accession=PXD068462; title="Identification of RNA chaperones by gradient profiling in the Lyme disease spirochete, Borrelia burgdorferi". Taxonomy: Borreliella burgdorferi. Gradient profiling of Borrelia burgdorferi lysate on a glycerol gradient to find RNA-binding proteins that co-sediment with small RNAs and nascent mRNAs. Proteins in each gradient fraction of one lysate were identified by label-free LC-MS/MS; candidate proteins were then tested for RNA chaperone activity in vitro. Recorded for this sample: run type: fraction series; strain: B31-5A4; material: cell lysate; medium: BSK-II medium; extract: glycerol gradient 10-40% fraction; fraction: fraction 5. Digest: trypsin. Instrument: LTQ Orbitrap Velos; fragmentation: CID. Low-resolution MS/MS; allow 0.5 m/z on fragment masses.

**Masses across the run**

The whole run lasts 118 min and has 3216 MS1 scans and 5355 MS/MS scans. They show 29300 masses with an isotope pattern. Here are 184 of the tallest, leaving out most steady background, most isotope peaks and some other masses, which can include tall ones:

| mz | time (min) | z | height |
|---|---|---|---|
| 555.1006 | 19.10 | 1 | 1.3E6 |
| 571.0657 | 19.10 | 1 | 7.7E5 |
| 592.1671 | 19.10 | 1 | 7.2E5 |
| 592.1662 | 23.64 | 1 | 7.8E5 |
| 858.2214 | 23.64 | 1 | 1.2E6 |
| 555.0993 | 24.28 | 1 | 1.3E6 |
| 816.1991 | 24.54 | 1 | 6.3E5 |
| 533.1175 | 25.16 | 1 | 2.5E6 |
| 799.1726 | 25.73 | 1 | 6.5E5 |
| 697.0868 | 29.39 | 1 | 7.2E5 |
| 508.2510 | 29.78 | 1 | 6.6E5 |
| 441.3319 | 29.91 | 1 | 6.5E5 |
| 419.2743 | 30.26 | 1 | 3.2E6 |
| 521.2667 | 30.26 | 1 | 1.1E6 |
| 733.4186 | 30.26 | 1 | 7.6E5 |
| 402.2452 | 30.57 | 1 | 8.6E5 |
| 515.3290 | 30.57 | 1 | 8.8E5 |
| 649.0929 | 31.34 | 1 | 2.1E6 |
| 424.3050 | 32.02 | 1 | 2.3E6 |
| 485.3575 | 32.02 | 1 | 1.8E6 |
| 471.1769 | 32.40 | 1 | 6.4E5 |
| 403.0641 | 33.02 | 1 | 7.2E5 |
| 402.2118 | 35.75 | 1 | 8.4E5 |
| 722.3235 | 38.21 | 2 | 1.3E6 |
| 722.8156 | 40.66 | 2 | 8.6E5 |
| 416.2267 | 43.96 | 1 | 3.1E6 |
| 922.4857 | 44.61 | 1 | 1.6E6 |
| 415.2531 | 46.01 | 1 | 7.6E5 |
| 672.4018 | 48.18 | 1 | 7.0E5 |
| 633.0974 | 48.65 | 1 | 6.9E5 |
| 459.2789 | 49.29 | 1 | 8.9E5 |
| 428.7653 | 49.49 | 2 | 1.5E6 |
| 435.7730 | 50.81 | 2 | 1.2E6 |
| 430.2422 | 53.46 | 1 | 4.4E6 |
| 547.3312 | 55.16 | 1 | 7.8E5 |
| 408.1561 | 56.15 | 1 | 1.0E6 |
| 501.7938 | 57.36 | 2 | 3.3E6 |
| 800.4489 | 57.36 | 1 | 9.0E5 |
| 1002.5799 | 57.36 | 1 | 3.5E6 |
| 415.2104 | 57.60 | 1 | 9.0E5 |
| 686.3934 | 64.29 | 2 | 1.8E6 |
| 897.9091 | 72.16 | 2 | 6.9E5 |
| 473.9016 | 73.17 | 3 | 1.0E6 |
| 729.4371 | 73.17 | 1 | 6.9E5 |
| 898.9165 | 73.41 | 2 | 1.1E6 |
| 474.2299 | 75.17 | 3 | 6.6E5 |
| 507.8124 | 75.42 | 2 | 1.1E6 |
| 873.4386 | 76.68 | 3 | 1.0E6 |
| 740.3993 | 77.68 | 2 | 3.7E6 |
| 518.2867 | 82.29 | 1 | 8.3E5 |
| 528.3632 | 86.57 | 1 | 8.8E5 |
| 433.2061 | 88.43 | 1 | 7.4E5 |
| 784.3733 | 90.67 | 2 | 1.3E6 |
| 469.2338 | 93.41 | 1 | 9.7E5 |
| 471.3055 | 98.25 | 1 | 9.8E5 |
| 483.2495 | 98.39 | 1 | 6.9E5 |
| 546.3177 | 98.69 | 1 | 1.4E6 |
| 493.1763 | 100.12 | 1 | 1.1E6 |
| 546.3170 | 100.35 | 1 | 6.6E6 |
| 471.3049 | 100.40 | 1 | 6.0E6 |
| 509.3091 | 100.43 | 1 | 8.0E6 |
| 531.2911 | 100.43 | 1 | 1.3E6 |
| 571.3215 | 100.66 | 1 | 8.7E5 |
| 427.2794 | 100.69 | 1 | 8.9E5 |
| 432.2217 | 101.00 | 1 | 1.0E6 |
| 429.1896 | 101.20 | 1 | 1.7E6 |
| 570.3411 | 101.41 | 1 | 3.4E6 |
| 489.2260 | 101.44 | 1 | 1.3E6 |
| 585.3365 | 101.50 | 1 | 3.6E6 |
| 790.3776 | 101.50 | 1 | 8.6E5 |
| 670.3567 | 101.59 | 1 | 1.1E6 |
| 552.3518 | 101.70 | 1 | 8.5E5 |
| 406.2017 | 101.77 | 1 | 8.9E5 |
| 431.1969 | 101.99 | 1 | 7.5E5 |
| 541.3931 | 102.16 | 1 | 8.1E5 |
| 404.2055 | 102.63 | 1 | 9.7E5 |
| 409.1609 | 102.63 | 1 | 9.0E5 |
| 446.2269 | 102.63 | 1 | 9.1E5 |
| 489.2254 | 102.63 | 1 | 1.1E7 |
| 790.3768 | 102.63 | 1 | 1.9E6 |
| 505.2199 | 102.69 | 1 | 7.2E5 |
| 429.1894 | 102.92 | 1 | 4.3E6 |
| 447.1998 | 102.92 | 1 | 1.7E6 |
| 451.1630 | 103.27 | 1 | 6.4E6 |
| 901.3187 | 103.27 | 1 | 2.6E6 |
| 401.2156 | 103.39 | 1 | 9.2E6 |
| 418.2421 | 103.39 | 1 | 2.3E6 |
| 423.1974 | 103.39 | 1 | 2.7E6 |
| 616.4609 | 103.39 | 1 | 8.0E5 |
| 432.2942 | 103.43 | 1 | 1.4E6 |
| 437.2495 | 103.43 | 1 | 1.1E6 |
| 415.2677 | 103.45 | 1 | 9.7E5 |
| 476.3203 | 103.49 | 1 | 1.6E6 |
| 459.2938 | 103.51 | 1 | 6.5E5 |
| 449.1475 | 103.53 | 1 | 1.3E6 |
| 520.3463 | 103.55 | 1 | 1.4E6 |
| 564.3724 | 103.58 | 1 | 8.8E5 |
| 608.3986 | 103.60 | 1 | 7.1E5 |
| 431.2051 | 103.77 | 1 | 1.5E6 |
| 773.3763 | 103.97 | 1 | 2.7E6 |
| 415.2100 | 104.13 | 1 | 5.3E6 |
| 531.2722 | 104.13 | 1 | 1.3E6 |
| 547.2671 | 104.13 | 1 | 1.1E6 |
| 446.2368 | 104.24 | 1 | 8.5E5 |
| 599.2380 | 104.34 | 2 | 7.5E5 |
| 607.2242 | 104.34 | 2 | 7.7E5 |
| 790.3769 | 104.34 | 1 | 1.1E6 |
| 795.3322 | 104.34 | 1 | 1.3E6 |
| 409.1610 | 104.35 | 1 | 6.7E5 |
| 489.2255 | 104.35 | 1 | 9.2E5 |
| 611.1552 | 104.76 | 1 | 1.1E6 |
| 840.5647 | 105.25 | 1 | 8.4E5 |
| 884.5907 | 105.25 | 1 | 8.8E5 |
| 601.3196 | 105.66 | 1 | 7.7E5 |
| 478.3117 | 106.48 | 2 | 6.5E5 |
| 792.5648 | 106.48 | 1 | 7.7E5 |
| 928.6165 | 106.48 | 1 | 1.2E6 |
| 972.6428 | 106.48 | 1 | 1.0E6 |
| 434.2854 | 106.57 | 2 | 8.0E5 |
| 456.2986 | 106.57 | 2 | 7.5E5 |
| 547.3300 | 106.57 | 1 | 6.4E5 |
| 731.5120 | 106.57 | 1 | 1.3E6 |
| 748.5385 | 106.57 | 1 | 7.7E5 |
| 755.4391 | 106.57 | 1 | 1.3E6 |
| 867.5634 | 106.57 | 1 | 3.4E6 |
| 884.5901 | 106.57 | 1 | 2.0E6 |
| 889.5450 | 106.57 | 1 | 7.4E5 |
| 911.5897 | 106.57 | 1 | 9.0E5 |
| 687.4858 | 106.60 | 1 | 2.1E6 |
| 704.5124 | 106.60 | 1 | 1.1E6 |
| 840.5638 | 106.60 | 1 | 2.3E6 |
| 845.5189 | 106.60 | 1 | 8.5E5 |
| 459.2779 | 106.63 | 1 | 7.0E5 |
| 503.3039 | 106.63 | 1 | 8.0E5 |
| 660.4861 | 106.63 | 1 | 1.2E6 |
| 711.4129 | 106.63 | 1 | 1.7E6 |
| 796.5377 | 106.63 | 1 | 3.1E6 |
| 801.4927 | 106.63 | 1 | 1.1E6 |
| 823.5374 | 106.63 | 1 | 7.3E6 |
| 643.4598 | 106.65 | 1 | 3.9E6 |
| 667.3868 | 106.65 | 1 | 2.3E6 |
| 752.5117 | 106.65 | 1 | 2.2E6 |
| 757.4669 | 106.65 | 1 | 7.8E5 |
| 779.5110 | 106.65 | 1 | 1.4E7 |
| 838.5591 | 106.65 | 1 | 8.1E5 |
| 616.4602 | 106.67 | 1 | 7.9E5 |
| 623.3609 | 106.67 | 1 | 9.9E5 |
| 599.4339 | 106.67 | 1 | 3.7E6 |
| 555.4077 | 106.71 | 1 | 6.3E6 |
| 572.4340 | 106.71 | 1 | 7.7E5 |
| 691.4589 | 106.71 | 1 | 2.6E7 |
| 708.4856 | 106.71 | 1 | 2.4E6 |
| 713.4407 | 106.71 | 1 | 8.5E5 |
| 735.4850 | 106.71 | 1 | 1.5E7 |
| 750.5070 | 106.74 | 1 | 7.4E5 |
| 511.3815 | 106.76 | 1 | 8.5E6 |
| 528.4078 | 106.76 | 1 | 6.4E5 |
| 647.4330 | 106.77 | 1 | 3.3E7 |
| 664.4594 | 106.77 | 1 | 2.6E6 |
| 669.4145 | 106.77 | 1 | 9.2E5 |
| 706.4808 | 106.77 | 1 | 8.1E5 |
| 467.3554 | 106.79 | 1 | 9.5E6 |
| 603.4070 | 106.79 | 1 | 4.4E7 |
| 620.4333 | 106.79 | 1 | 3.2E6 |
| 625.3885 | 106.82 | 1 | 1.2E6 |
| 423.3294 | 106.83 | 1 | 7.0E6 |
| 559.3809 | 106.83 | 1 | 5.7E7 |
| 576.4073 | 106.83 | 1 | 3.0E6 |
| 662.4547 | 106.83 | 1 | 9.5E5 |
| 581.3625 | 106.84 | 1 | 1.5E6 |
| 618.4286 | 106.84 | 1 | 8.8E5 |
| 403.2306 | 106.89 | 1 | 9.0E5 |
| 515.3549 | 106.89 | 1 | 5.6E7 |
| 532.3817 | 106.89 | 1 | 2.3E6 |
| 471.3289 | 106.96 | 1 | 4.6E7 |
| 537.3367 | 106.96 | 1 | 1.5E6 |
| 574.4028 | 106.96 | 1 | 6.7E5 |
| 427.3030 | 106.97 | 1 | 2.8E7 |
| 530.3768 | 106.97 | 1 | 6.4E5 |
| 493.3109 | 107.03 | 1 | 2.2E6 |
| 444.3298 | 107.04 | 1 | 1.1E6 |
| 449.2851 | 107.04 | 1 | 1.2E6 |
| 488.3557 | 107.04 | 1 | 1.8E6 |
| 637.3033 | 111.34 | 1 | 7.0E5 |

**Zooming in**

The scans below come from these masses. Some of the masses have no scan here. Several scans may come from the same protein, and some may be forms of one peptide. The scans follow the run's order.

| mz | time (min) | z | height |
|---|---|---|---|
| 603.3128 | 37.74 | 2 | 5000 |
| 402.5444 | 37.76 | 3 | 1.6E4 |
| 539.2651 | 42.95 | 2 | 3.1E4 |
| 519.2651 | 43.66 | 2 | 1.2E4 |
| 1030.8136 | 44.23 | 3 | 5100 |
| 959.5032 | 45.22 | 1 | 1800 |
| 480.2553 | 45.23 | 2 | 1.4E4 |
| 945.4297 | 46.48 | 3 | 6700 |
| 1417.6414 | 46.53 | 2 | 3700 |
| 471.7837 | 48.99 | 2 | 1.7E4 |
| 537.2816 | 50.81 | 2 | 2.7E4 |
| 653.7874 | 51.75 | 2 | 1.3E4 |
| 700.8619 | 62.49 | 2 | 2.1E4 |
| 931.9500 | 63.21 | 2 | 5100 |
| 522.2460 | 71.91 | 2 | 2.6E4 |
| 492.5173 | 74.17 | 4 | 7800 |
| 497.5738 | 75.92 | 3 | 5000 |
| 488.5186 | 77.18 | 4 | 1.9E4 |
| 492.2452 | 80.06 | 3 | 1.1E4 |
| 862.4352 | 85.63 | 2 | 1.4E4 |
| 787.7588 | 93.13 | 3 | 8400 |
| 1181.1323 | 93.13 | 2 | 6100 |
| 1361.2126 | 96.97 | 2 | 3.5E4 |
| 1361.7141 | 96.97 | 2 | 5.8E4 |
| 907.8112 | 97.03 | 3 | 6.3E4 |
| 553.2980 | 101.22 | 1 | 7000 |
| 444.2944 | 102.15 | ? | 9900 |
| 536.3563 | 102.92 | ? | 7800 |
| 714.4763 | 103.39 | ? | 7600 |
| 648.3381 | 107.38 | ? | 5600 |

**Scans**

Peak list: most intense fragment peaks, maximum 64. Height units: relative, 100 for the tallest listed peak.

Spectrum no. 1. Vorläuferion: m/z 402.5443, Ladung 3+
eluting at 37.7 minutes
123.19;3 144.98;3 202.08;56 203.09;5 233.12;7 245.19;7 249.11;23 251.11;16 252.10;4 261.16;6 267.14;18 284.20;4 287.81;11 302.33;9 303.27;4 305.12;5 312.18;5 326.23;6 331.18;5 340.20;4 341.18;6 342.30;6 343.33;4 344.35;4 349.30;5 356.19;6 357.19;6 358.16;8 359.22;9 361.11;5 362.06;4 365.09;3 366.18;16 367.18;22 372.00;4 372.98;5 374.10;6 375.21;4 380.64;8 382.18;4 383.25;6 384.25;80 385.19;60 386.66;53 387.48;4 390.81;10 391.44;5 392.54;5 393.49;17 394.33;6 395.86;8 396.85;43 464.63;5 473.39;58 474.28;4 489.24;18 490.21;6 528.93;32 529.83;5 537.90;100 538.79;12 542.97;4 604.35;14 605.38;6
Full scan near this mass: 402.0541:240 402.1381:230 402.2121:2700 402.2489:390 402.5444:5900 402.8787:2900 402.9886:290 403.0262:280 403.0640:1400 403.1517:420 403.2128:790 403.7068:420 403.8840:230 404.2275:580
Top candidate: MENNIDTLKK
Match confidence: 0.99
Competing matches: none in contention
Protein: C4-type zinc ribbon domain-containing protein (BB_0713, O51655)
Peak labels: 604.35 [y5]; 202.08 [y5^3]; 473.39 [y8^2]; 537.90 [y9^2]; 261.16 [b2]; 233.12 [a2]; 359.22 [y6^2 or b6^2]; 489.24 [y4 or b4]; 396.85 [precursor-H2O^3]; 605.38 [y5 M+1]

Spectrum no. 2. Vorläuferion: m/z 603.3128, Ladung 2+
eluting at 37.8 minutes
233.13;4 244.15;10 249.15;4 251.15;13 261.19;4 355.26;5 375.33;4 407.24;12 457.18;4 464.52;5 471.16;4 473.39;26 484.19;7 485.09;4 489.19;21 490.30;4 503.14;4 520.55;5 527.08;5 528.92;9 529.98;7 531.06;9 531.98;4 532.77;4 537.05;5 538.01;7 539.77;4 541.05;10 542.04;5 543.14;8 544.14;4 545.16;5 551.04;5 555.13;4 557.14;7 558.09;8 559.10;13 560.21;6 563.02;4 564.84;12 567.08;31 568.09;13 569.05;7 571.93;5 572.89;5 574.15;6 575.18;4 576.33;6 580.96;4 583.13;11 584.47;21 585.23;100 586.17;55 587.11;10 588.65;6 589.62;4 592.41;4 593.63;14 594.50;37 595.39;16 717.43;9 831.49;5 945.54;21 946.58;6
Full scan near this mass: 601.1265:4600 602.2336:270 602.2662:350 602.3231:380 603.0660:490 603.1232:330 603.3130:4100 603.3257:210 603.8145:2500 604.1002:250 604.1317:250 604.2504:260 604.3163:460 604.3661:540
Top candidate: MENNIDTLKK
Match confidence: 0.95
Competing matches: none in contention
Protein: C4-type zinc ribbon domain-containing protein (BB_0713, O51655)
Peak labels: 717.43 [y6]; 831.49 [y7]; 945.54 [y8]; 473.39 [y8^2]; 261.19 [b2]; 489.19 [b4]; 407.24 [y7-H2O^2]; 528.92 [y9-H2O^2]; 471.16 [b4-H2O]; 585.23 [b5-NH3]; 233.13 [a2]; 594.50 [precursor-H2O^2]; 490.30 [b4 M+1]; 946.58 [y8 M+1]

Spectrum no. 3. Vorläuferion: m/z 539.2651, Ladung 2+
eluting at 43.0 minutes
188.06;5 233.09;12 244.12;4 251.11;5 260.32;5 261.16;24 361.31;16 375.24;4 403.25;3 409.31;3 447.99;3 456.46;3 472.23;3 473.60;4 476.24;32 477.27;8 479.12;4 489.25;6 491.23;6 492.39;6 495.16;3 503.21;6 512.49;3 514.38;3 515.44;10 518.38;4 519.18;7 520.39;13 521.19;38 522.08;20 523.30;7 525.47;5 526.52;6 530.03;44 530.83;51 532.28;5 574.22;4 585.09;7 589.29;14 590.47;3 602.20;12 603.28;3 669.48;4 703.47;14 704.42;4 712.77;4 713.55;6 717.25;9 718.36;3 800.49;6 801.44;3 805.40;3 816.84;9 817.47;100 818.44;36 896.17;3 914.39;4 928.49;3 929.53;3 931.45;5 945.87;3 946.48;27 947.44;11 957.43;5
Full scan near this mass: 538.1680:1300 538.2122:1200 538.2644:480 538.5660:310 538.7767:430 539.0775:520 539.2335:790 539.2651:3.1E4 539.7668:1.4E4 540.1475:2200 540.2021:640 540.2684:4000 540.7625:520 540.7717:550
Relative to scan 2, the neutral mass is about 128.10 Da lighter. The peaks in common include scan 2's b2 and b4. Shifted by that mass: that scan's y6 to 589.29 (y5 here), y7 to 703.47 (y6 here), y8 to 817.47 (y7 here).
Top candidate: MENNIDTLK
Match confidence: 0.99
Competing matches: none in contention
Protein: C4-type zinc ribbon domain-containing protein (BB_0713, O51655)
Peak labels: 260.32 [y2]; 361.31 [y3]; 476.24 [y4]; 589.29 [y5]; 703.47 [y6]; 817.47 [y7]; 946.48 [y8]; 261.16 [b2]; 375.24 [b3]; 489.25 [b4]; 602.20 [b5]; 717.25 [b6]; 931.45 [b8]; 928.49 [y8-H2O]; 929.53 [y8-NH3]; 472.23 [b4-NH3]; 914.39 [b8-NH3]; 233.09 [a2]; 530.03 [precursor-H2O^2]; 477.27 [y4 M+1]; 590.47 [y5 M+1]; 603.28 [b5 M+1]; 704.42 [y6 M+1]; 718.36 [b6 M+1]; 947.44 [y8 M+1]

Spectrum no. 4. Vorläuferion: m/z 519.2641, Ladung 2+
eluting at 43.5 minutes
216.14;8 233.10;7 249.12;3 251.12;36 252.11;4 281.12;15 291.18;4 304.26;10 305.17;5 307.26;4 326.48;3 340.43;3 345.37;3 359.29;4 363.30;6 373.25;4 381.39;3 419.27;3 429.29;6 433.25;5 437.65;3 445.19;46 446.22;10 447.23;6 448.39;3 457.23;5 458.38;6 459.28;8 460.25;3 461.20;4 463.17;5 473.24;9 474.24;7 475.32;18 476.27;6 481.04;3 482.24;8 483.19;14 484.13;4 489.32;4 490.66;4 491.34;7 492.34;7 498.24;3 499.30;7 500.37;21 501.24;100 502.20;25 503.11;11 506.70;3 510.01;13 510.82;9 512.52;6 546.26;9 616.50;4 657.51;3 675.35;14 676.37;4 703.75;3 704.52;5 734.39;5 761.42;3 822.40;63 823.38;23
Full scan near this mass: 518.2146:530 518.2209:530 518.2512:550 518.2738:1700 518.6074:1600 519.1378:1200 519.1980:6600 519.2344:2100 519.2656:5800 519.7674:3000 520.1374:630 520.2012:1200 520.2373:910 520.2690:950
Top candidate: SKFELEER
Match confidence: 0.99
Competing matches: none in contention
Protein: C4-type zinc ribbon domain-containing protein (BB_0713, O51655)
Peak labels: 304.26 [y2]; 433.25 [y3]; 546.26 [y4]; 675.35 [y5]; 822.40 [y6]; 216.14 [b2]; 363.30 [b3]; 734.39 [b6]; 475.32 [b4-NH3]; 476.27 [b4-NH3 M+1]; 676.37 [y5 M+1]; 823.38 [y6 M+1]

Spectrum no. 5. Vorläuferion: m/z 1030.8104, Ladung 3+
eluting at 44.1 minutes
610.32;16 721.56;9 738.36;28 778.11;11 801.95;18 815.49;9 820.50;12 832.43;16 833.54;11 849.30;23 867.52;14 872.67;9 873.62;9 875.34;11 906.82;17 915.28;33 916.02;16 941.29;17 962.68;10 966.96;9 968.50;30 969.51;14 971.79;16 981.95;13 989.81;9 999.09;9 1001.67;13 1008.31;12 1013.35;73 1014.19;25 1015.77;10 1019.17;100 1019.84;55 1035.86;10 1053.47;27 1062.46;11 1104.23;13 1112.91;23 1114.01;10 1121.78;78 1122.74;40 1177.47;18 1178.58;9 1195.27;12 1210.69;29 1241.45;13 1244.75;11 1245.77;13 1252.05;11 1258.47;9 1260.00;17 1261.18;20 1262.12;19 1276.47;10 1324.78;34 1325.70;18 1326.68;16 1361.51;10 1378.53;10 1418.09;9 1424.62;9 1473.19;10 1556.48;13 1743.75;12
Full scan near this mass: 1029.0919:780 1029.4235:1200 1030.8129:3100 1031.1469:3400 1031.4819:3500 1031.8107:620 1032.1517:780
Top candidate: QKSVENYPTTISSTTENNQTEQSSTSTK
Match confidence: 0.90
Competing matches: none in contention
Protein: p66 protein (Q44881)
Peak labels: 610.32 [y6]; 738.36 [y7]; 867.52 [y8]; 968.50 [y9]; 1210.69 [y11]; 778.11 [y14^2]; 915.28 [y17^2]; 1121.78 [y21^2]; 1260.00 [y23^2]; 1418.09 [y26^2]; 941.29 [b17^2]; 1062.46 [b19^2]; 1177.47 [b21^2]; 1241.45 [b22^2]; 1378.53 [b25^2]; 832.43 [b7-NH3]; 849.30 [b7 or y8-H2O]; 1324.78 [y24^2 or y12]; 833.54 [b7-NH3 M+1]; 969.51 [y9 M+1]

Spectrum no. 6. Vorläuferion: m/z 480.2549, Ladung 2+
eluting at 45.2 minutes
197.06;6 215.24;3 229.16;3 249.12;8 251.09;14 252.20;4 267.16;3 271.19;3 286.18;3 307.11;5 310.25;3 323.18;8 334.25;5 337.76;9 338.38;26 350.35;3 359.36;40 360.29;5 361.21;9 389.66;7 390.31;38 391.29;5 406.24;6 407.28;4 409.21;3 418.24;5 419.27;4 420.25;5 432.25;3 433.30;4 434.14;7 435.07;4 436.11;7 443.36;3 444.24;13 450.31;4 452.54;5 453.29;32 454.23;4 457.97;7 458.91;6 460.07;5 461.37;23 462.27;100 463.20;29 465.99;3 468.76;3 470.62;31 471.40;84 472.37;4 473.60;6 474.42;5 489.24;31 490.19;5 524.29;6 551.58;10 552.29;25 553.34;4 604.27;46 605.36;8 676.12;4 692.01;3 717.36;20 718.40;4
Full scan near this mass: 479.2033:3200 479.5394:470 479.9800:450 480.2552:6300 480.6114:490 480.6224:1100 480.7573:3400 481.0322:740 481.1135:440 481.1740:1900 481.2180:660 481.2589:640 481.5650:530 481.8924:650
Top candidate: EILDVNEK
Match confidence: 0.98
Competing matches: none in contention
Protein: C4-type zinc ribbon domain-containing protein (BB_0713, O51655)
Peak labels: 390.31 [y3]; 489.24 [y4]; 604.27 [y5]; 717.36 [y6]; 359.36 [y6^2]; 453.29 [b4-H2O]; 552.29 [b5-H2O]; 471.40 [precursor-H2O^2]; 391.29 [y3 M+1]; 454.23 [b4-H2O M+1]; 490.19 [y4 M+1]; 553.34 [b5-H2O M+1]; 605.36 [y5 M+1]; 718.40 [y6 M+1]

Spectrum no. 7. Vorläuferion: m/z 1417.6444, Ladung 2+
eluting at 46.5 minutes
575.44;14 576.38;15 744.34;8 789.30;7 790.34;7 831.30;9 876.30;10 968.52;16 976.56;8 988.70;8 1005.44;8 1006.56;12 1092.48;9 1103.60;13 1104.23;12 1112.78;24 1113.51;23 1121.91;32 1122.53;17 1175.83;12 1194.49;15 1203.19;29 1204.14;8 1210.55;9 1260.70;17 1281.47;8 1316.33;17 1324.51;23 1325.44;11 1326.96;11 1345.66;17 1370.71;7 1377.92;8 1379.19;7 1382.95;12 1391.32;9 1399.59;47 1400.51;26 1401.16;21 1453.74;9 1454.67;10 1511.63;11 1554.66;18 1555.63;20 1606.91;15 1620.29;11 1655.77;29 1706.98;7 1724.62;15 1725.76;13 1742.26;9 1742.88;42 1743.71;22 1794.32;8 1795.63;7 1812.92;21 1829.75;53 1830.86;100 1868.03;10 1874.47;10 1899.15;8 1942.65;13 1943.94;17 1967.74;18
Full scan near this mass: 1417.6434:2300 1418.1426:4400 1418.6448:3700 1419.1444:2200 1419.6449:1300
Against scan 5, this peptide measures about 256.14 Da lighter. Shared peaks include that scan's y9, y11 and y21^2.
Top candidate: SVENYPTTISSTTENNQTEQSSTSTK
Match confidence: 0.90
Competing matches: none in contention
Protein: p66 protein (Q44881)
Peak labels: 968.52 [y9]; 1210.55 [y11]; 1324.51 [y12]; 1453.74 [y13]; 1554.66 [y14]; 1655.77 [y15]; 1742.88 [y16]; 1829.75 [y17]; 1942.65 [y18]; 1121.91 [y21^2]; 1203.19 [y22^2]; 1005.44 [b9]; 1092.48 [b10]; 1967.74 [b18]; 576.38 [b5-NH3]; 1325.44 [y12 M+1]; 1454.67 [y13 M+1]; 1555.63 [y14 M+1]; 1743.71 [y16 M+1]

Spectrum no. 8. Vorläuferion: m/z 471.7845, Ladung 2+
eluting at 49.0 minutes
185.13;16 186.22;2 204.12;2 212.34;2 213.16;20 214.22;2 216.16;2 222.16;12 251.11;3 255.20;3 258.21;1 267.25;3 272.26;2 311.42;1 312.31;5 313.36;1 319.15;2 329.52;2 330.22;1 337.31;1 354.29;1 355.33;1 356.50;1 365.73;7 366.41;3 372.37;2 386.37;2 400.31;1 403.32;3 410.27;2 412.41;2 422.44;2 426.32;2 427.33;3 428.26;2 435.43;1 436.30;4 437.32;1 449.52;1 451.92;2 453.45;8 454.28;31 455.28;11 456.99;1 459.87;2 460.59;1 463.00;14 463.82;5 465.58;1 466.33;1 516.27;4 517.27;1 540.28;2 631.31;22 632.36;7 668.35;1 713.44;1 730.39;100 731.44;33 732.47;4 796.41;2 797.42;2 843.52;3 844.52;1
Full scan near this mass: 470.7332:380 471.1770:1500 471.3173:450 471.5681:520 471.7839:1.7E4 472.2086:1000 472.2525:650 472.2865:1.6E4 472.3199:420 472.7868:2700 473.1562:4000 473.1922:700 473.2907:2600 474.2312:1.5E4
Top candidate: VLVDLQQK
Match confidence: 0.99
Competing matches: none in contention
Protein: C4-type zinc ribbon domain-containing protein (BB_0713, O51655)
Peak labels: 403.32 [y3]; 516.27 [y4]; 631.31 [y5]; 730.39 [y6]; 365.73 [y6^2]; 843.52 [y7]; 422.44 [y7^2]; 213.16 [b2]; 312.31 [b3]; 427.33 [b4]; 540.28 [b5]; 796.41 [b7]; 185.13 [a2]; 463.00 [precursor-H2O^2]; 517.27 [y4 M+1]; 632.36 [y5 M+1]; 731.44 [y6 M+1]; 844.52 [y7 M+1]

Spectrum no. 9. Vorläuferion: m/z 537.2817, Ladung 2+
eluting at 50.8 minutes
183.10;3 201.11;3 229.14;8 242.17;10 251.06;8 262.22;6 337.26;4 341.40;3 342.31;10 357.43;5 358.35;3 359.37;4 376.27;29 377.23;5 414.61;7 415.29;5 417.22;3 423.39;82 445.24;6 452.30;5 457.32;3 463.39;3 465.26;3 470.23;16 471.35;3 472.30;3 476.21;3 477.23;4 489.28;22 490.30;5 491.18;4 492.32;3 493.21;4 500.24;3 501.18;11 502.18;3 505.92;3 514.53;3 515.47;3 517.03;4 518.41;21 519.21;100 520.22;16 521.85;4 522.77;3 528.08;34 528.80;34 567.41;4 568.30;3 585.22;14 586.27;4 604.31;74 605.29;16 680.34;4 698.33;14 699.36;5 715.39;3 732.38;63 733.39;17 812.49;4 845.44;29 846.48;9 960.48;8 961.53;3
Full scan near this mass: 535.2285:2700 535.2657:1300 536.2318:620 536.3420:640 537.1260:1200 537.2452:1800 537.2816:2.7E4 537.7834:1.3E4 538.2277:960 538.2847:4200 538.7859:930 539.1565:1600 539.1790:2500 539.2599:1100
Top candidate: LDIQDINSR
Match confidence: 0.99
Competing matches: none in contention
Protein: C4-type zinc ribbon domain-containing protein (BB_0713, O51655)
Peak labels: 262.22 [y2]; 376.27 [y3]; 489.28 [y4]; 604.31 [y5]; 732.38 [y6]; 845.44 [y7]; 423.39 [y7^2]; 960.48 [y8]; 229.14 [b2]; 342.31 [b3]; 470.23 [b4]; 585.22 [b5]; 698.33 [b6]; 812.49 [b7]; 715.39 [y6-NH3]; 452.30 [b4-H2O]; 680.34 [b6-H2O]; 201.11 [a2]; 528.08 [precursor-H2O^2]; 377.23 [y3 M+1]; 490.30 [y4 M+1]; 605.29 [y5 M+1]; 699.36 [b6 M+1]; 733.39 [y6 M+1]; 846.48 [y7 M+1]; 961.53 [y8 M+1]

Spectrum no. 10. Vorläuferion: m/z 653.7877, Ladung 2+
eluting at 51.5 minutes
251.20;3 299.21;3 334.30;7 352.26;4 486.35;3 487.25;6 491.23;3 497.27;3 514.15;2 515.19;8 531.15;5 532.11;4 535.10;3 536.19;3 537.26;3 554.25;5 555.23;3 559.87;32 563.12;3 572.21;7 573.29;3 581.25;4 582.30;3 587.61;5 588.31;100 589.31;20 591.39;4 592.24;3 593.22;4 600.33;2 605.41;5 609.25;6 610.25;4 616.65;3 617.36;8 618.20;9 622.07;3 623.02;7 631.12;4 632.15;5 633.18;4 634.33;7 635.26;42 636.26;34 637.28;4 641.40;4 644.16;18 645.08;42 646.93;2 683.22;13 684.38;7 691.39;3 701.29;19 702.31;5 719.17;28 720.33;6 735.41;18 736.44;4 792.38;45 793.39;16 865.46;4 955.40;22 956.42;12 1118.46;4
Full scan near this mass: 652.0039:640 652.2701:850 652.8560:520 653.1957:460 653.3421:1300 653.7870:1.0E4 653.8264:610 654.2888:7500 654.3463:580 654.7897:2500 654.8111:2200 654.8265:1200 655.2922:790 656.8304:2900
Top candidate: STYYGFPSNDR
Match confidence: 0.99
Competing matches: none in contention
Protein: p66 protein (Q44881)
Peak labels: 491.23 [y4]; 588.31 [y5]; 735.41 [y6]; 792.38 [y7]; 955.40 [y8]; 1118.46 [y9]; 559.87 [y9^2]; 352.26 [b3]; 515.19 [b4]; 572.21 [b5]; 719.17 [b6]; 497.27 [b4-H2O]; 554.25 [b5-H2O]; 701.29 [b6-H2O]; 487.25 [a4]; 645.08 [precursor-H2O^2]; 573.29 [b5 M+1]; 589.31 [y5 M+1]; 702.31 [b6-H2O M+1]; 720.33 [b6 M+1]; 736.44 [y6 M+1]; 793.39 [y7 M+1]; 956.42 [y8 M+1]

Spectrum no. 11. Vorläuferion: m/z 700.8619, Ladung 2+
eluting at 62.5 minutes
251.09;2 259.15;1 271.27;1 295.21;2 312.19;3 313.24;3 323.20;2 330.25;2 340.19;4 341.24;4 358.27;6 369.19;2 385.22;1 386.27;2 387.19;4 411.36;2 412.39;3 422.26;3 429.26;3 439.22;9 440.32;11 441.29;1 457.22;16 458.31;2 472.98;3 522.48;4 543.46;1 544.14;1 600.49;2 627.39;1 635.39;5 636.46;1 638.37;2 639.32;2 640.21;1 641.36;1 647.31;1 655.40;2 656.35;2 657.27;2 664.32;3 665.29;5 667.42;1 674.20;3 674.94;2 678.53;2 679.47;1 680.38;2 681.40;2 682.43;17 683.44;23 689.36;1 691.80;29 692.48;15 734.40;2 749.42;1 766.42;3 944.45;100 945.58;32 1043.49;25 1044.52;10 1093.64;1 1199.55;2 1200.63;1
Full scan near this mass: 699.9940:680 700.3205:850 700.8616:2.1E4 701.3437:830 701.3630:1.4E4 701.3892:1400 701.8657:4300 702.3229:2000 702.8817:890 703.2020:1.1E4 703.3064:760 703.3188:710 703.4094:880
Top candidate: SNGVVPLVN[Deamidated]NVC[Carbamidomethyl]K
Match confidence: 0.90
Competing matches: SNGVVPLVNN[Deamidated]VC[Carbamidomethyl]K - 0.10
The peaks do not settle the modification site.
Protein: C4-type zinc ribbon domain-containing protein (BB_0713, O51655)
Peak labels under the best match: 635.39 [y5]; 734.40 [y6]; 944.45 [y8]; 1043.49 [y9]; 522.48 [y9^2]; 1199.55 [y11]; 657.27 [y12^2]; 358.27 [b4]; 457.22 [b5]; 766.42 [b8]; 340.19 [b4-H2O]; 439.22 [b5-H2O]; 440.32 [b5-NH3]; 429.26 [a5]; 639.32 [a7]; 691.80 [precursor-H2O^2]; 441.29 [b5-NH3 M+1]; 458.31 [b5 M+1]; 636.46 [y5 M+1]; 945.58 [y8 M+1]; 1044.52 [y9 M+1]; 1200.63 [y11 M+1]

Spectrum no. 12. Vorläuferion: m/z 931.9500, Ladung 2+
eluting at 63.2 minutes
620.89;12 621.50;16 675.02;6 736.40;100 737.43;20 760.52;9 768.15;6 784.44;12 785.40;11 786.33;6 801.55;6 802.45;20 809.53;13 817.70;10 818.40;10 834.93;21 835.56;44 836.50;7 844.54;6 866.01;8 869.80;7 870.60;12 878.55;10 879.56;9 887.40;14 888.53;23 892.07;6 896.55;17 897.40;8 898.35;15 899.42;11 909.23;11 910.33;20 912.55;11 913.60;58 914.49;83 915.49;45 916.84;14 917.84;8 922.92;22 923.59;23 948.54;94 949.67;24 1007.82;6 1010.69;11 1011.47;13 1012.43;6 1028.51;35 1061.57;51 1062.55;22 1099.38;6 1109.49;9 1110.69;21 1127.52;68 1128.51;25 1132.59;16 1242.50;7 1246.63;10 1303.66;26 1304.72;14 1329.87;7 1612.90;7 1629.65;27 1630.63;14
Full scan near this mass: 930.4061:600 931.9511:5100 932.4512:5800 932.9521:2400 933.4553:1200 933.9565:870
Top candidate: DIDSEGNALLVDSSNVSK
Match confidence: 0.99
Competing matches: none in contention
Protein: Plasmid cp32-6, possible partition proteins (O68239)
Peak labels: 621.50 [y6]; 736.40 [y7]; 835.56 [y8]; 948.54 [y9]; 1061.57 [y10]; 1132.59 [y11]; 1246.63 [y12]; 1303.66 [y13]; 760.52 [y15^2]; 802.45 [b8]; 1028.51 [b10]; 1127.52 [b11]; 1242.50 [b12]; 1329.87 [b13]; 1629.65 [b16]; 784.44 [b8-H2O]; 898.35 [b9-NH3]; 1011.47 [b10-NH3]; 1109.49 [b11-H2O]; 1110.69 [b11-NH3]; 1612.90 [b16-NH3]; 922.92 [precursor-H2O^2]; 737.43 [y7 M+1]; 836.50 [y8 M+1]; 949.67 [y9 M+1]; 1012.43 [b10-NH3 M+1]; 1062.55 [y10 M+1]; 1128.51 [b11 M+1]; 1304.72 [y13 M+1]; 1630.63 [b16 M+1]

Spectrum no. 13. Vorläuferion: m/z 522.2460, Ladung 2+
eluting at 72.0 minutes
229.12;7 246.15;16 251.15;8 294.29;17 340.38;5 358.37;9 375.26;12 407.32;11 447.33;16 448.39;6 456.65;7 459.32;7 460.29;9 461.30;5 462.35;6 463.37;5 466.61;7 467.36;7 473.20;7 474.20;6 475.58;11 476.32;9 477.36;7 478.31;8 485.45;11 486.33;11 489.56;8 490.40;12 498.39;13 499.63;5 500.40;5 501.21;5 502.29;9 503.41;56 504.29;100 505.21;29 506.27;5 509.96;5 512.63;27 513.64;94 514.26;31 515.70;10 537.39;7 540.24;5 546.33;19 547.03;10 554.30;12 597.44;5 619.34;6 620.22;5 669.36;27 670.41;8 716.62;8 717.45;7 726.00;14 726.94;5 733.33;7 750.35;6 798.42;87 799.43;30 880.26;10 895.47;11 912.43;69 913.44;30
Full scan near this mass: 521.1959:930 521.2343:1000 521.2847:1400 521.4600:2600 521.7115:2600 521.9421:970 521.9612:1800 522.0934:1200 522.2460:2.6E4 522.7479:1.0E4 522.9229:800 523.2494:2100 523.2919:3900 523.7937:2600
Top candidate: MNEDFLFK
Match confidence: 0.99
Competing matches: none in contention
Protein: C4-type zinc ribbon domain-containing protein (BB_0713, O51655)
Peak labels: 294.29 [y2]; 407.32 [y3]; 554.30 [y4]; 669.36 [y5]; 798.42 [y6]; 912.43 [y7]; 246.15 [b2]; 375.26 [b3]; 490.40 [b4]; 750.35 [b6]; 537.39 [y4-NH3]; 895.47 [y7-NH3]; 229.12 [b2-NH3]; 473.20 [b4-NH3]; 619.34 [b5-H2O]; 733.33 [b6-NH3]; 880.26 [b7-NH3]; 513.64 [precursor-H2O^2]; 670.41 [y5 M+1]; 799.43 [y6 M+1]; 913.44 [y7 M+1]

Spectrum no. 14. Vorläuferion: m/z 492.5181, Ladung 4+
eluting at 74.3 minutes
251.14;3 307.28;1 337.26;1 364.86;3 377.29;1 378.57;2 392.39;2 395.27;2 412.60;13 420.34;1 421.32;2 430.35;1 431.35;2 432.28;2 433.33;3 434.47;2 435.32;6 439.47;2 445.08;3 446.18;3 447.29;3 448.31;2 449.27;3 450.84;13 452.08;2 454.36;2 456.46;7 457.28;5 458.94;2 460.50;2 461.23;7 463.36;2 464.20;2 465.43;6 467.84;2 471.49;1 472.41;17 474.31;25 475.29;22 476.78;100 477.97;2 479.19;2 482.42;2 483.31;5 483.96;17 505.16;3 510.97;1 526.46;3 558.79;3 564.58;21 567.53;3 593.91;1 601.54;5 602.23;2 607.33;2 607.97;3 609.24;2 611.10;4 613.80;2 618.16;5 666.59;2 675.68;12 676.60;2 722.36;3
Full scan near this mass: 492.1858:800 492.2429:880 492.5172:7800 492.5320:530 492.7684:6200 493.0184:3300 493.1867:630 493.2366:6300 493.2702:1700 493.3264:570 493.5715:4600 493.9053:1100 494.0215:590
Top candidate: M[Oxidation]ENNIDTLKKLEVIYK
Match confidence: 0.99
Competing matches: none in contention
Protein: C4-type zinc ribbon domain-containing protein (BB_0713, O51655)
Peak labels: 412.60 [y10^3]; 675.68 [y11^2]; 450.84 [y11^3]; 564.58 [y14^3]; 505.16 [b4]; 474.31 [b8^2]; 476.78 [b12-H2O^3]

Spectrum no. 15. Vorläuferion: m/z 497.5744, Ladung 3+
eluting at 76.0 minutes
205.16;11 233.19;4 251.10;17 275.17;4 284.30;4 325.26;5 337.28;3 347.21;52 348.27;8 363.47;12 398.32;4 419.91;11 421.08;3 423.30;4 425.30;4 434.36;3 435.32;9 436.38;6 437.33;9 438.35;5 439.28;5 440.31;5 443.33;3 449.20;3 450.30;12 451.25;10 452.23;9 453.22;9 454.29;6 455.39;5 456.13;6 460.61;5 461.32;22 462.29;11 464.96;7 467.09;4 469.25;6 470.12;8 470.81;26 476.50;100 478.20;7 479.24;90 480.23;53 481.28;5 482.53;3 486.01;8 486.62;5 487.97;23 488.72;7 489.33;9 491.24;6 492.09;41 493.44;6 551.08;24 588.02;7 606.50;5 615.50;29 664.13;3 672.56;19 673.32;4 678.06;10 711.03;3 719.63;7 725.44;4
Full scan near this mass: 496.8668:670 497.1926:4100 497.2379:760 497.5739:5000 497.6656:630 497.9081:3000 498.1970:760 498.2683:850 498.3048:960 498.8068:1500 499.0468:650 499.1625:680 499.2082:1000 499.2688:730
Top candidate: M[Oxidation]NEDFLFKFQR
Match confidence: 0.98
Competing matches: none in contention
Protein: C4-type zinc ribbon domain-containing protein (BB_0713, O51655)
Peak labels: 450.30 [y3]; 725.44 [y5]; 363.47 [y5^2]; 419.91 [y6^2]; 551.08 [y8^2]; 615.50 [y9^2]; 672.56 [y10^2]

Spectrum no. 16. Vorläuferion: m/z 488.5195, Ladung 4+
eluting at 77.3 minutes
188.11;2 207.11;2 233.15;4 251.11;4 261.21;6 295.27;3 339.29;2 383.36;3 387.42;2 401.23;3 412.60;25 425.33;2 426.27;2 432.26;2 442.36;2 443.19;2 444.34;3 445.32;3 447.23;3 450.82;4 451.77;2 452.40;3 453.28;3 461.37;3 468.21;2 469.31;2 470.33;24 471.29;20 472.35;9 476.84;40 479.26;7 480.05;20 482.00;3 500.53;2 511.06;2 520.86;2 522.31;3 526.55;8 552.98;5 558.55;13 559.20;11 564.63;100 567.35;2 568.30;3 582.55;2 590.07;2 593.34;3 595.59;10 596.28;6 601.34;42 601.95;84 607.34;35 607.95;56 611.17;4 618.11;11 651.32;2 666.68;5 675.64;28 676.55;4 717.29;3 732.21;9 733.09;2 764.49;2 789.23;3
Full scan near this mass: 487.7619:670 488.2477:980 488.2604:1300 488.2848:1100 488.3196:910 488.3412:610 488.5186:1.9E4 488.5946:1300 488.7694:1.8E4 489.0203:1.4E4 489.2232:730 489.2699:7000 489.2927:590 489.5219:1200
Against scan 14, the neutral mass is about 15.99 Da lighter. Recurring here: scan 14's y10^3, y11^2 and y14^3.
Top candidate: MENNIDTLKKLEVIYK
Match confidence: 0.99
Competing matches: none in contention
Protein: C4-type zinc ribbon domain-containing protein (BB_0713, O51655)
Peak labels: 522.31 [y4]; 764.49 [y6]; 567.35 [y9^2]; 618.11 [y10^2]; 412.60 [y10^3]; 675.64 [y11^2]; 732.21 [y12^2]; 564.63 [y14^3]; 607.34 [y15^3]; 261.21 [b2]; 717.29 [b6]; 233.15 [a2]; 558.55 [y9-H2O^2 or y14-H2O^3]

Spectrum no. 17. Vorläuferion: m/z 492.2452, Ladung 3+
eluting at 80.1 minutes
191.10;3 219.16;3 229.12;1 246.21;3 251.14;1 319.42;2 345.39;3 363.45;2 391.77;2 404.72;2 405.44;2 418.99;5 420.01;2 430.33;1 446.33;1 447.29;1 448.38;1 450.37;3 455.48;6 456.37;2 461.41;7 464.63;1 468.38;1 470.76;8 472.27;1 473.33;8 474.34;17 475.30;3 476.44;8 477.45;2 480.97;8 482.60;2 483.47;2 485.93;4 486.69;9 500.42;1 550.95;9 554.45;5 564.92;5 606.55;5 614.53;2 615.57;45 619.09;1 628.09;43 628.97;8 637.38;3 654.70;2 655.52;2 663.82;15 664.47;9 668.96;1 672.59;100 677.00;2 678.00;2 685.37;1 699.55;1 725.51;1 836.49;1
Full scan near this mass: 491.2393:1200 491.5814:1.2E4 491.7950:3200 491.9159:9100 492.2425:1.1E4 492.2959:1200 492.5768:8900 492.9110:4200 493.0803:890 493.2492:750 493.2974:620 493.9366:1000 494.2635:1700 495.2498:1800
Relative to scan 15, the neutral mass is about 15.99 Da lighter. Shared peaks include scan 15's y3, y5^2, y8^2, y9^2 and y10^2.
Top candidate: MNEDFLFKFQR
Match confidence: 0.80
Competing matches: none in contention
Protein: C4-type zinc ribbon domain-containing protein (BB_0713, O51655), if the peptide is right
Peak labels: 450.37 [y3]; 363.45 [y5^2]; 550.95 [y8^2]; 615.57 [y9^2]; 672.59 [y10^2]; 246.21 [b2]; 637.38 [b5]; 473.33 [b4-NH3]; 663.82 [y10-NH3^2 or y10-H2O^2]

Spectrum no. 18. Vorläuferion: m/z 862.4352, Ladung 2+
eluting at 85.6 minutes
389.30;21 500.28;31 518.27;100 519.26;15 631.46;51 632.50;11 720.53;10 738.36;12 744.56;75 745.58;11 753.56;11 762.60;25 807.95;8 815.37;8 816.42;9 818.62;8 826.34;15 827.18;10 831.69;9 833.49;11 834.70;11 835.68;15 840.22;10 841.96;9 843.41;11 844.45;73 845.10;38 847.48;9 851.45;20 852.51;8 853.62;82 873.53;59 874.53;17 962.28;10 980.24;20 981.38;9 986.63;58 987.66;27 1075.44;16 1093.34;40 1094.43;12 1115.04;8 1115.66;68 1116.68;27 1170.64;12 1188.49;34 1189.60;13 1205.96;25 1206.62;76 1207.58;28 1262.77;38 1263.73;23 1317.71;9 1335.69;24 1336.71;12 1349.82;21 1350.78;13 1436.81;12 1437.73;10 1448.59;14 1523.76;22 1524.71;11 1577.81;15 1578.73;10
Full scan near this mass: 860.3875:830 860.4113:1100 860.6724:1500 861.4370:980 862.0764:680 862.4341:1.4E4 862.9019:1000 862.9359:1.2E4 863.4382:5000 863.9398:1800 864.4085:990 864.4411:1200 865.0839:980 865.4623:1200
Top candidate: AESSSFELELLEIEK
Match confidence: 0.99
Competing matches: none in contention
Protein: C4-type zinc ribbon domain-containing protein (BB_0713, O51655)
Peak labels: 389.30 [y3]; 518.27 [y4]; 631.46 [y5]; 744.56 [y6]; 873.53 [y7]; 986.63 [y8]; 1115.66 [y9]; 1262.77 [y10]; 1349.82 [y11]; 1436.81 [y12]; 1523.76 [y13]; 762.60 [y13^2]; 738.36 [b7]; 851.45 [b8]; 1206.62 [b11]; 1335.69 [b12]; 1577.81 [b14]; 500.28 [y4-H2O]; 833.49 [b8-H2O]; 1317.71 [b12-H2O]; 853.62 [precursor-H2O^2]; 519.26 [y4 M+1]; 632.50 [y5 M+1]; 745.58 [y6 M+1]; 852.51 [b8 M+1]; 874.53 [y7 M+1]; 987.66 [y8 M+1]; 1116.68 [y9 M+1]; 1207.58 [b11 M+1]; 1263.73 [y10 M+1]; 1336.71 [b12 M+1]; 1350.78 [y11 M+1]; 1437.73 [y12 M+1]; 1524.71 [y13 M+1]; 1578.73 [b14 M+1]

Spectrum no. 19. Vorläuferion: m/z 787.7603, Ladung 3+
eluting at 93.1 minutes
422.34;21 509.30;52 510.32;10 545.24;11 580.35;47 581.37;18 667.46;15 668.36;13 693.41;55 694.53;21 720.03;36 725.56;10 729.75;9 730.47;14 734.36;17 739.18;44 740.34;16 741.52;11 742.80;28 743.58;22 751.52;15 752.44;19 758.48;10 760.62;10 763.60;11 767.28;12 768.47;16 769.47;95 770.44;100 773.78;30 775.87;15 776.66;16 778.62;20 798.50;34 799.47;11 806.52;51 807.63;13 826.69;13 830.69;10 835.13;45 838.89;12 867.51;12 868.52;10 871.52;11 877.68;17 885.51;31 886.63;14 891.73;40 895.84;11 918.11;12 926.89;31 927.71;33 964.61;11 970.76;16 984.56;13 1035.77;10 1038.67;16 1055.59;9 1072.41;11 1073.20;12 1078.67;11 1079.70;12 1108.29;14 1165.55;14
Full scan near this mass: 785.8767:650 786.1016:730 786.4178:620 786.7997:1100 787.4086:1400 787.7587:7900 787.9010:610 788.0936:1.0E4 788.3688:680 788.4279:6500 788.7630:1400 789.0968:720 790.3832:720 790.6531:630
Top candidate: SVVGNDLLSPTLSNSAILASFGAK
Match confidence: 0.99
Competing matches: none in contention
Protein: p66 protein (Q44881)
Peak labels: 422.34 [y4]; 509.30 [y5]; 580.35 [y6]; 693.41 [y7]; 806.52 [y8]; 877.68 [y9]; 964.61 [y10]; 1078.67 [y11]; 739.18 [y15^2]; 895.84 [y18^2]; 1038.67 [y21^2]; 798.50 [b8]; 885.51 [b9]; 778.62 [b16^2]; 835.13 [b17^2]; 891.73 [b18^2]; 926.89 [b19^2]; 970.76 [b20^2]; 1108.29 [b23^2]; 867.51 [b9-H2O]; 769.47 [b16-H2O^2]; 1055.59 [a11]; 510.32 [y5 M+1]; 581.37 [y6 M+1]; 694.53 [y7 M+1]; 799.47 [b8 M+1]; 807.63 [y8 M+1]; 886.63 [b9 M+1]

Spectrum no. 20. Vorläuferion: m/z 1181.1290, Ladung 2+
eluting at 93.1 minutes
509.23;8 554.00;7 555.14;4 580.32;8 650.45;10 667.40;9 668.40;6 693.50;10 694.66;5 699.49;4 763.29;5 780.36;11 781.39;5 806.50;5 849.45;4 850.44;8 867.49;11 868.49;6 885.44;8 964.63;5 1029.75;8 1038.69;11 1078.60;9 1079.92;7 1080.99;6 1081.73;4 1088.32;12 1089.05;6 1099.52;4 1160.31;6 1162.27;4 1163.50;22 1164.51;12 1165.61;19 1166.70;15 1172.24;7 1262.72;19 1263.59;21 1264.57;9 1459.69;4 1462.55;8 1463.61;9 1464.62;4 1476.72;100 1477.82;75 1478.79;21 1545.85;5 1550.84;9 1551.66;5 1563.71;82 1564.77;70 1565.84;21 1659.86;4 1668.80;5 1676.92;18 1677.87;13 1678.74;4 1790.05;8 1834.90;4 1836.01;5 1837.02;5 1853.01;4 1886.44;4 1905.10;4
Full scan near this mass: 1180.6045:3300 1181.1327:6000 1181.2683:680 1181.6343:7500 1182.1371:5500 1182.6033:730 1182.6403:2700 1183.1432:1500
Same neutral mass as scan 19, in a different charge state and at about the same time. Shared peaks include scan 19's b9, y5, y6, y7, y8, y11 and y21^2.
Top candidate: SVVGNDLLSPTLSNSAILASFGAK
Match confidence: 0.90
Competing matches: none in contention
Protein: p66 protein (Q44881)
Peak labels: 509.23 [y5]; 580.32 [y6]; 693.50 [y7]; 806.50 [y8]; 1078.60 [y11]; 1165.61 [y12]; 1476.72 [y15]; 1563.71 [y16]; 1676.92 [y17]; 1790.05 [y18]; 1905.10 [y19]; 1038.69 [y21^2]; 1088.32 [y22^2]; 885.44 [b9]; 1668.80 [b17]; 1853.01 [b19]; 1459.69 [y15-NH3]; 1545.85 [y16-H2O]; 1659.86 [y17-NH3]; 667.40 [b7-H2O]; 780.36 [b8-H2O]; 867.49 [b9-H2O]; 1834.90 [b19-H2O]; 1836.01 [b19-NH3]; 1172.24 [precursor-H2O^2]; 694.66 [y7 M+1]; 1166.70 [y12 M+1]; 1477.82 [y15 M+1]; 1564.77 [y16 M+1]; 1677.87 [y17 M+1]; 1837.02 [b19-NH3 M+1]

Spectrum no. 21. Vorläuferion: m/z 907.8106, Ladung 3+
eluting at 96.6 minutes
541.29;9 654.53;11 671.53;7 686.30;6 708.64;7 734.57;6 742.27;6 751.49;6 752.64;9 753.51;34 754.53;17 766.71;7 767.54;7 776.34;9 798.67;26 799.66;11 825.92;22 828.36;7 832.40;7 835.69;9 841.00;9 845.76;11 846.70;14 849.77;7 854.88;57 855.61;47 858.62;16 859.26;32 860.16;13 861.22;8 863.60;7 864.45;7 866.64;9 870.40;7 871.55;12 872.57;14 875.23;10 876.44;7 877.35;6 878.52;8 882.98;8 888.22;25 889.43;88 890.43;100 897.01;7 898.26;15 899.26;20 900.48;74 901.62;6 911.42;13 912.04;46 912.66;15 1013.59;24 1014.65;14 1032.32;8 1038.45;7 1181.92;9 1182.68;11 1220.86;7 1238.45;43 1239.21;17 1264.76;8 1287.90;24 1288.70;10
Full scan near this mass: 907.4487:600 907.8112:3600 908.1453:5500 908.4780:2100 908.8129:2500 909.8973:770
Top candidate: ILYYQDKVQISDEIIPGSLADLVE
Match confidence: 0.90
Competing matches: none in contention
Protein: C4-type zinc ribbon domain-containing protein (BB_0713, O51655)
Peak labels: 900.48 [y9]; 1013.59 [y10]; 1264.76 [b10]; 798.67 [b13^2]; 854.88 [b14^2]; 911.42 [b15^2]; 1032.32 [b18^2]; 1181.92 [b21^2]; 1238.45 [b22^2]; 1287.90 [b23^2]; 901.62 [y9 M+1]; 1014.65 [y10 M+1]

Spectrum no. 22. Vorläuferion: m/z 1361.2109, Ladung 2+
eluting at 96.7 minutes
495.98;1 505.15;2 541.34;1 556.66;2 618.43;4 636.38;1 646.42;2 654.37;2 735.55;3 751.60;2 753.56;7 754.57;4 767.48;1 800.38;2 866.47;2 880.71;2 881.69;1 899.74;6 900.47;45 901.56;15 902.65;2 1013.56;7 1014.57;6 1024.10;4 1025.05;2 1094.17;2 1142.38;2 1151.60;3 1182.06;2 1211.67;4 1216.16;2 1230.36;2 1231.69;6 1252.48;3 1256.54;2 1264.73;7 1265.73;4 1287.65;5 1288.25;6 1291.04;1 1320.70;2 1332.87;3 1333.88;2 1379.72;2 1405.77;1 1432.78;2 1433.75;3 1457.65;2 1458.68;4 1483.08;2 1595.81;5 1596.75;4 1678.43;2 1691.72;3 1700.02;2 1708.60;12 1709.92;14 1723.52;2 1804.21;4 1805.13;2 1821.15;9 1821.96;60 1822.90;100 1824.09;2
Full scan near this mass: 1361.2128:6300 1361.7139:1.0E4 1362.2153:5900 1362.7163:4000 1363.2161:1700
The same neutral mass as scan 21, in a different charge state and at about the same time. Shared peaks include scan 21's b10, b23^2, y9 and y10.
Top candidate: ILYYQDKVQISDEIIPGSLADLVE
Match confidence: 0.90
Competing matches: none in contention
Protein: C4-type zinc ribbon domain-containing protein (BB_0713, O51655)
Peak labels: 900.47 [y9]; 1013.56 [y10]; 1151.60 [b9]; 1264.73 [b10]; 1595.81 [b13]; 1821.96 [b15]; 1287.65 [b23^2]; 901.56 [y9 M+1]; 1265.73 [b10 M+1]; 1596.75 [b13 M+1]

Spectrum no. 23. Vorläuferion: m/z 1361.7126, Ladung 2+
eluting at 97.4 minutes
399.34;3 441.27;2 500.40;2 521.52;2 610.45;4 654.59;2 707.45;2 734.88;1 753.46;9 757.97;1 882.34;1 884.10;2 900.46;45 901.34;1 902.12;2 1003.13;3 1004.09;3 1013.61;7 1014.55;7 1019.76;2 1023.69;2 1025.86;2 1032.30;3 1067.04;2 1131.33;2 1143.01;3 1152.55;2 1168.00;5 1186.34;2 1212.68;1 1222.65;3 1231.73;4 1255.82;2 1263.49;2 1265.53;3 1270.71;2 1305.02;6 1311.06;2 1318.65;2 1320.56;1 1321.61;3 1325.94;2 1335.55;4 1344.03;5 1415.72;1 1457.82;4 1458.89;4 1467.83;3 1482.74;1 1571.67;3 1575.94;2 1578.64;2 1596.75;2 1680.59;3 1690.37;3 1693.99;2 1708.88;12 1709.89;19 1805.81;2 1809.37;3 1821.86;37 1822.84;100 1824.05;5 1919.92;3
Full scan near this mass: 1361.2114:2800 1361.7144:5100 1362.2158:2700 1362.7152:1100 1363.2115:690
Top candidate: ILYYQDKVQ[Deamidated]ISDEIIPGSLADLVE
Match confidence: 0.65
Competing matches: ILYYQ[Deamidated]DKVQISDEIIPGSLADLVE - 0.20
The peaks do not settle the modification site.
Protein: C4-type zinc ribbon domain-containing protein (BB_0713, O51655)
Peak labels under the best match: 900.46 [y9]; 1013.61 [y10]; 1255.82 [y12]; 1457.82 [y14]; 1152.55 [b9]; 1265.53 [b10]; 1467.83 [b12]; 1596.75 [b13]; 1709.89 [b14]; 1822.84 [b15]; 1919.92 [b16]; 1335.55 [b11-NH3]; 1578.64 [b13-H2O]; 1805.81 [b15-NH3]; 901.34 [y9 M+1]; 1458.89 [y14 M+1]

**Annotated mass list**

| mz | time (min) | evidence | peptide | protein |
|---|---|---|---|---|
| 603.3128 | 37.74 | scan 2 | MENNIDTLKK | C4-type zinc ribbon domain-containing protein (O51655) |
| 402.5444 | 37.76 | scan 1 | MENNIDTLKK | C4-type zinc ribbon domain-containing protein (O51655) |
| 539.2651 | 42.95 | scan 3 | MENNIDTLK | C4-type zinc ribbon domain-containing protein (O51655) |
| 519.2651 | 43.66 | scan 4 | SKFELEER | C4-type zinc ribbon domain-containing protein (O51655) |
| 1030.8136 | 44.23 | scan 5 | QKSVENYPTTISSTTENNQTEQSSTSTK | p66 protein (Q44881) |
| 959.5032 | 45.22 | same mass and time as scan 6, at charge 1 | EILDVNEK | C4-type zinc ribbon domain-containing protein (O51655) |
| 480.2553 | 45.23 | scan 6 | EILDVNEK | C4-type zinc ribbon domain-containing protein (O51655) |
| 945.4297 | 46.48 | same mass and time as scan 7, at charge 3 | SVENYPTTISSTTENNQTEQSSTSTK | p66 protein (Q44881) |
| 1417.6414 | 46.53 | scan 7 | SVENYPTTISSTTENNQTEQSSTSTK | p66 protein (Q44881) |
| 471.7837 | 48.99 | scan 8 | VLVDLQQK | C4-type zinc ribbon domain-containing protein (O51655) |
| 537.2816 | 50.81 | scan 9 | LDIQDINSR | C4-type zinc ribbon domain-containing protein (O51655) |
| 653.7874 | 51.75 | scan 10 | STYYGFPSNDR | p66 protein (Q44881) |
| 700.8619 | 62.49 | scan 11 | SNGVVPLVN[Deamidated]NVC[Carbamidomethyl]K (site uncertain) | C4-type zinc ribbon domain-containing protein (O51655) |
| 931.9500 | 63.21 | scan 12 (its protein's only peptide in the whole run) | DIDSEGNALLVDSSNVSK | Plasmid cp32-6, possible partition proteins (O68239) (rests on one peptide) |
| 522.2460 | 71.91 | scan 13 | MNEDFLFK | C4-type zinc ribbon domain-containing protein (O51655) |
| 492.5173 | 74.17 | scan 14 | M[Oxidation]ENNIDTLKKLEVIYK | C4-type zinc ribbon domain-containing protein (O51655) |
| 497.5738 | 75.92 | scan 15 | M[Oxidation]NEDFLFKFQR | C4-type zinc ribbon domain-containing protein (O51655) |
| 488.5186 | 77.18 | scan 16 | MENNIDTLKKLEVIYK | C4-type zinc ribbon domain-containing protein (O51655) |
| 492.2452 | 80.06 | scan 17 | MNEDFLFKFQR (uncertain) | C4-type zinc ribbon domain-containing protein (O51655), if the peptide is right |
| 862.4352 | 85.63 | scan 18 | AESSSFELELLEIEK | C4-type zinc ribbon domain-containing protein (O51655) |
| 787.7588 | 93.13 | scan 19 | SVVGNDLLSPTLSNSAILASFGAK | p66 protein (Q44881) |
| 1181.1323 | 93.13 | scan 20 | SVVGNDLLSPTLSNSAILASFGAK | p66 protein (Q44881) |
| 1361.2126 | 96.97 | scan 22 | ILYYQDKVQISDEIIPGSLADLVE | C4-type zinc ribbon domain-containing protein (O51655) |
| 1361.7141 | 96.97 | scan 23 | ILYYQDKVQ[Deamidated]ISDEIIPGSLADLVE (site uncertain) | C4-type zinc ribbon domain-containing protein (O51655) |
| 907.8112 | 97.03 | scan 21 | ILYYQDKVQISDEIIPGSLADLVE | C4-type zinc ribbon domain-containing protein (O51655) |
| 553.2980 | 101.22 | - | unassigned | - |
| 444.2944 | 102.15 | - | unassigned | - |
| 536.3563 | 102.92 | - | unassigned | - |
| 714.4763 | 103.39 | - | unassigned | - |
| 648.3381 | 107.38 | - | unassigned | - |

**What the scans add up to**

- Scans 1, 2, 3, 4, 6, 8, 9, 11, 13, 14, 15, 16, 18, 21, 22 and 23: 12 peptides of C4-type zinc ribbon domain-containing protein (BB_0713, O51655). These scans cover residues 1-24, 45-52, 65-73, 124-131, 141-155, 171-181, 187-199 and 229-252 of its 252 residues. Scan 17 may belong here too.
- Scans 5, 7, 10, 19 and 20: 4 peptides of p66 protein (Q44881). These scans cover residues 149-159, 275-298 and 481-508 of its 618 residues.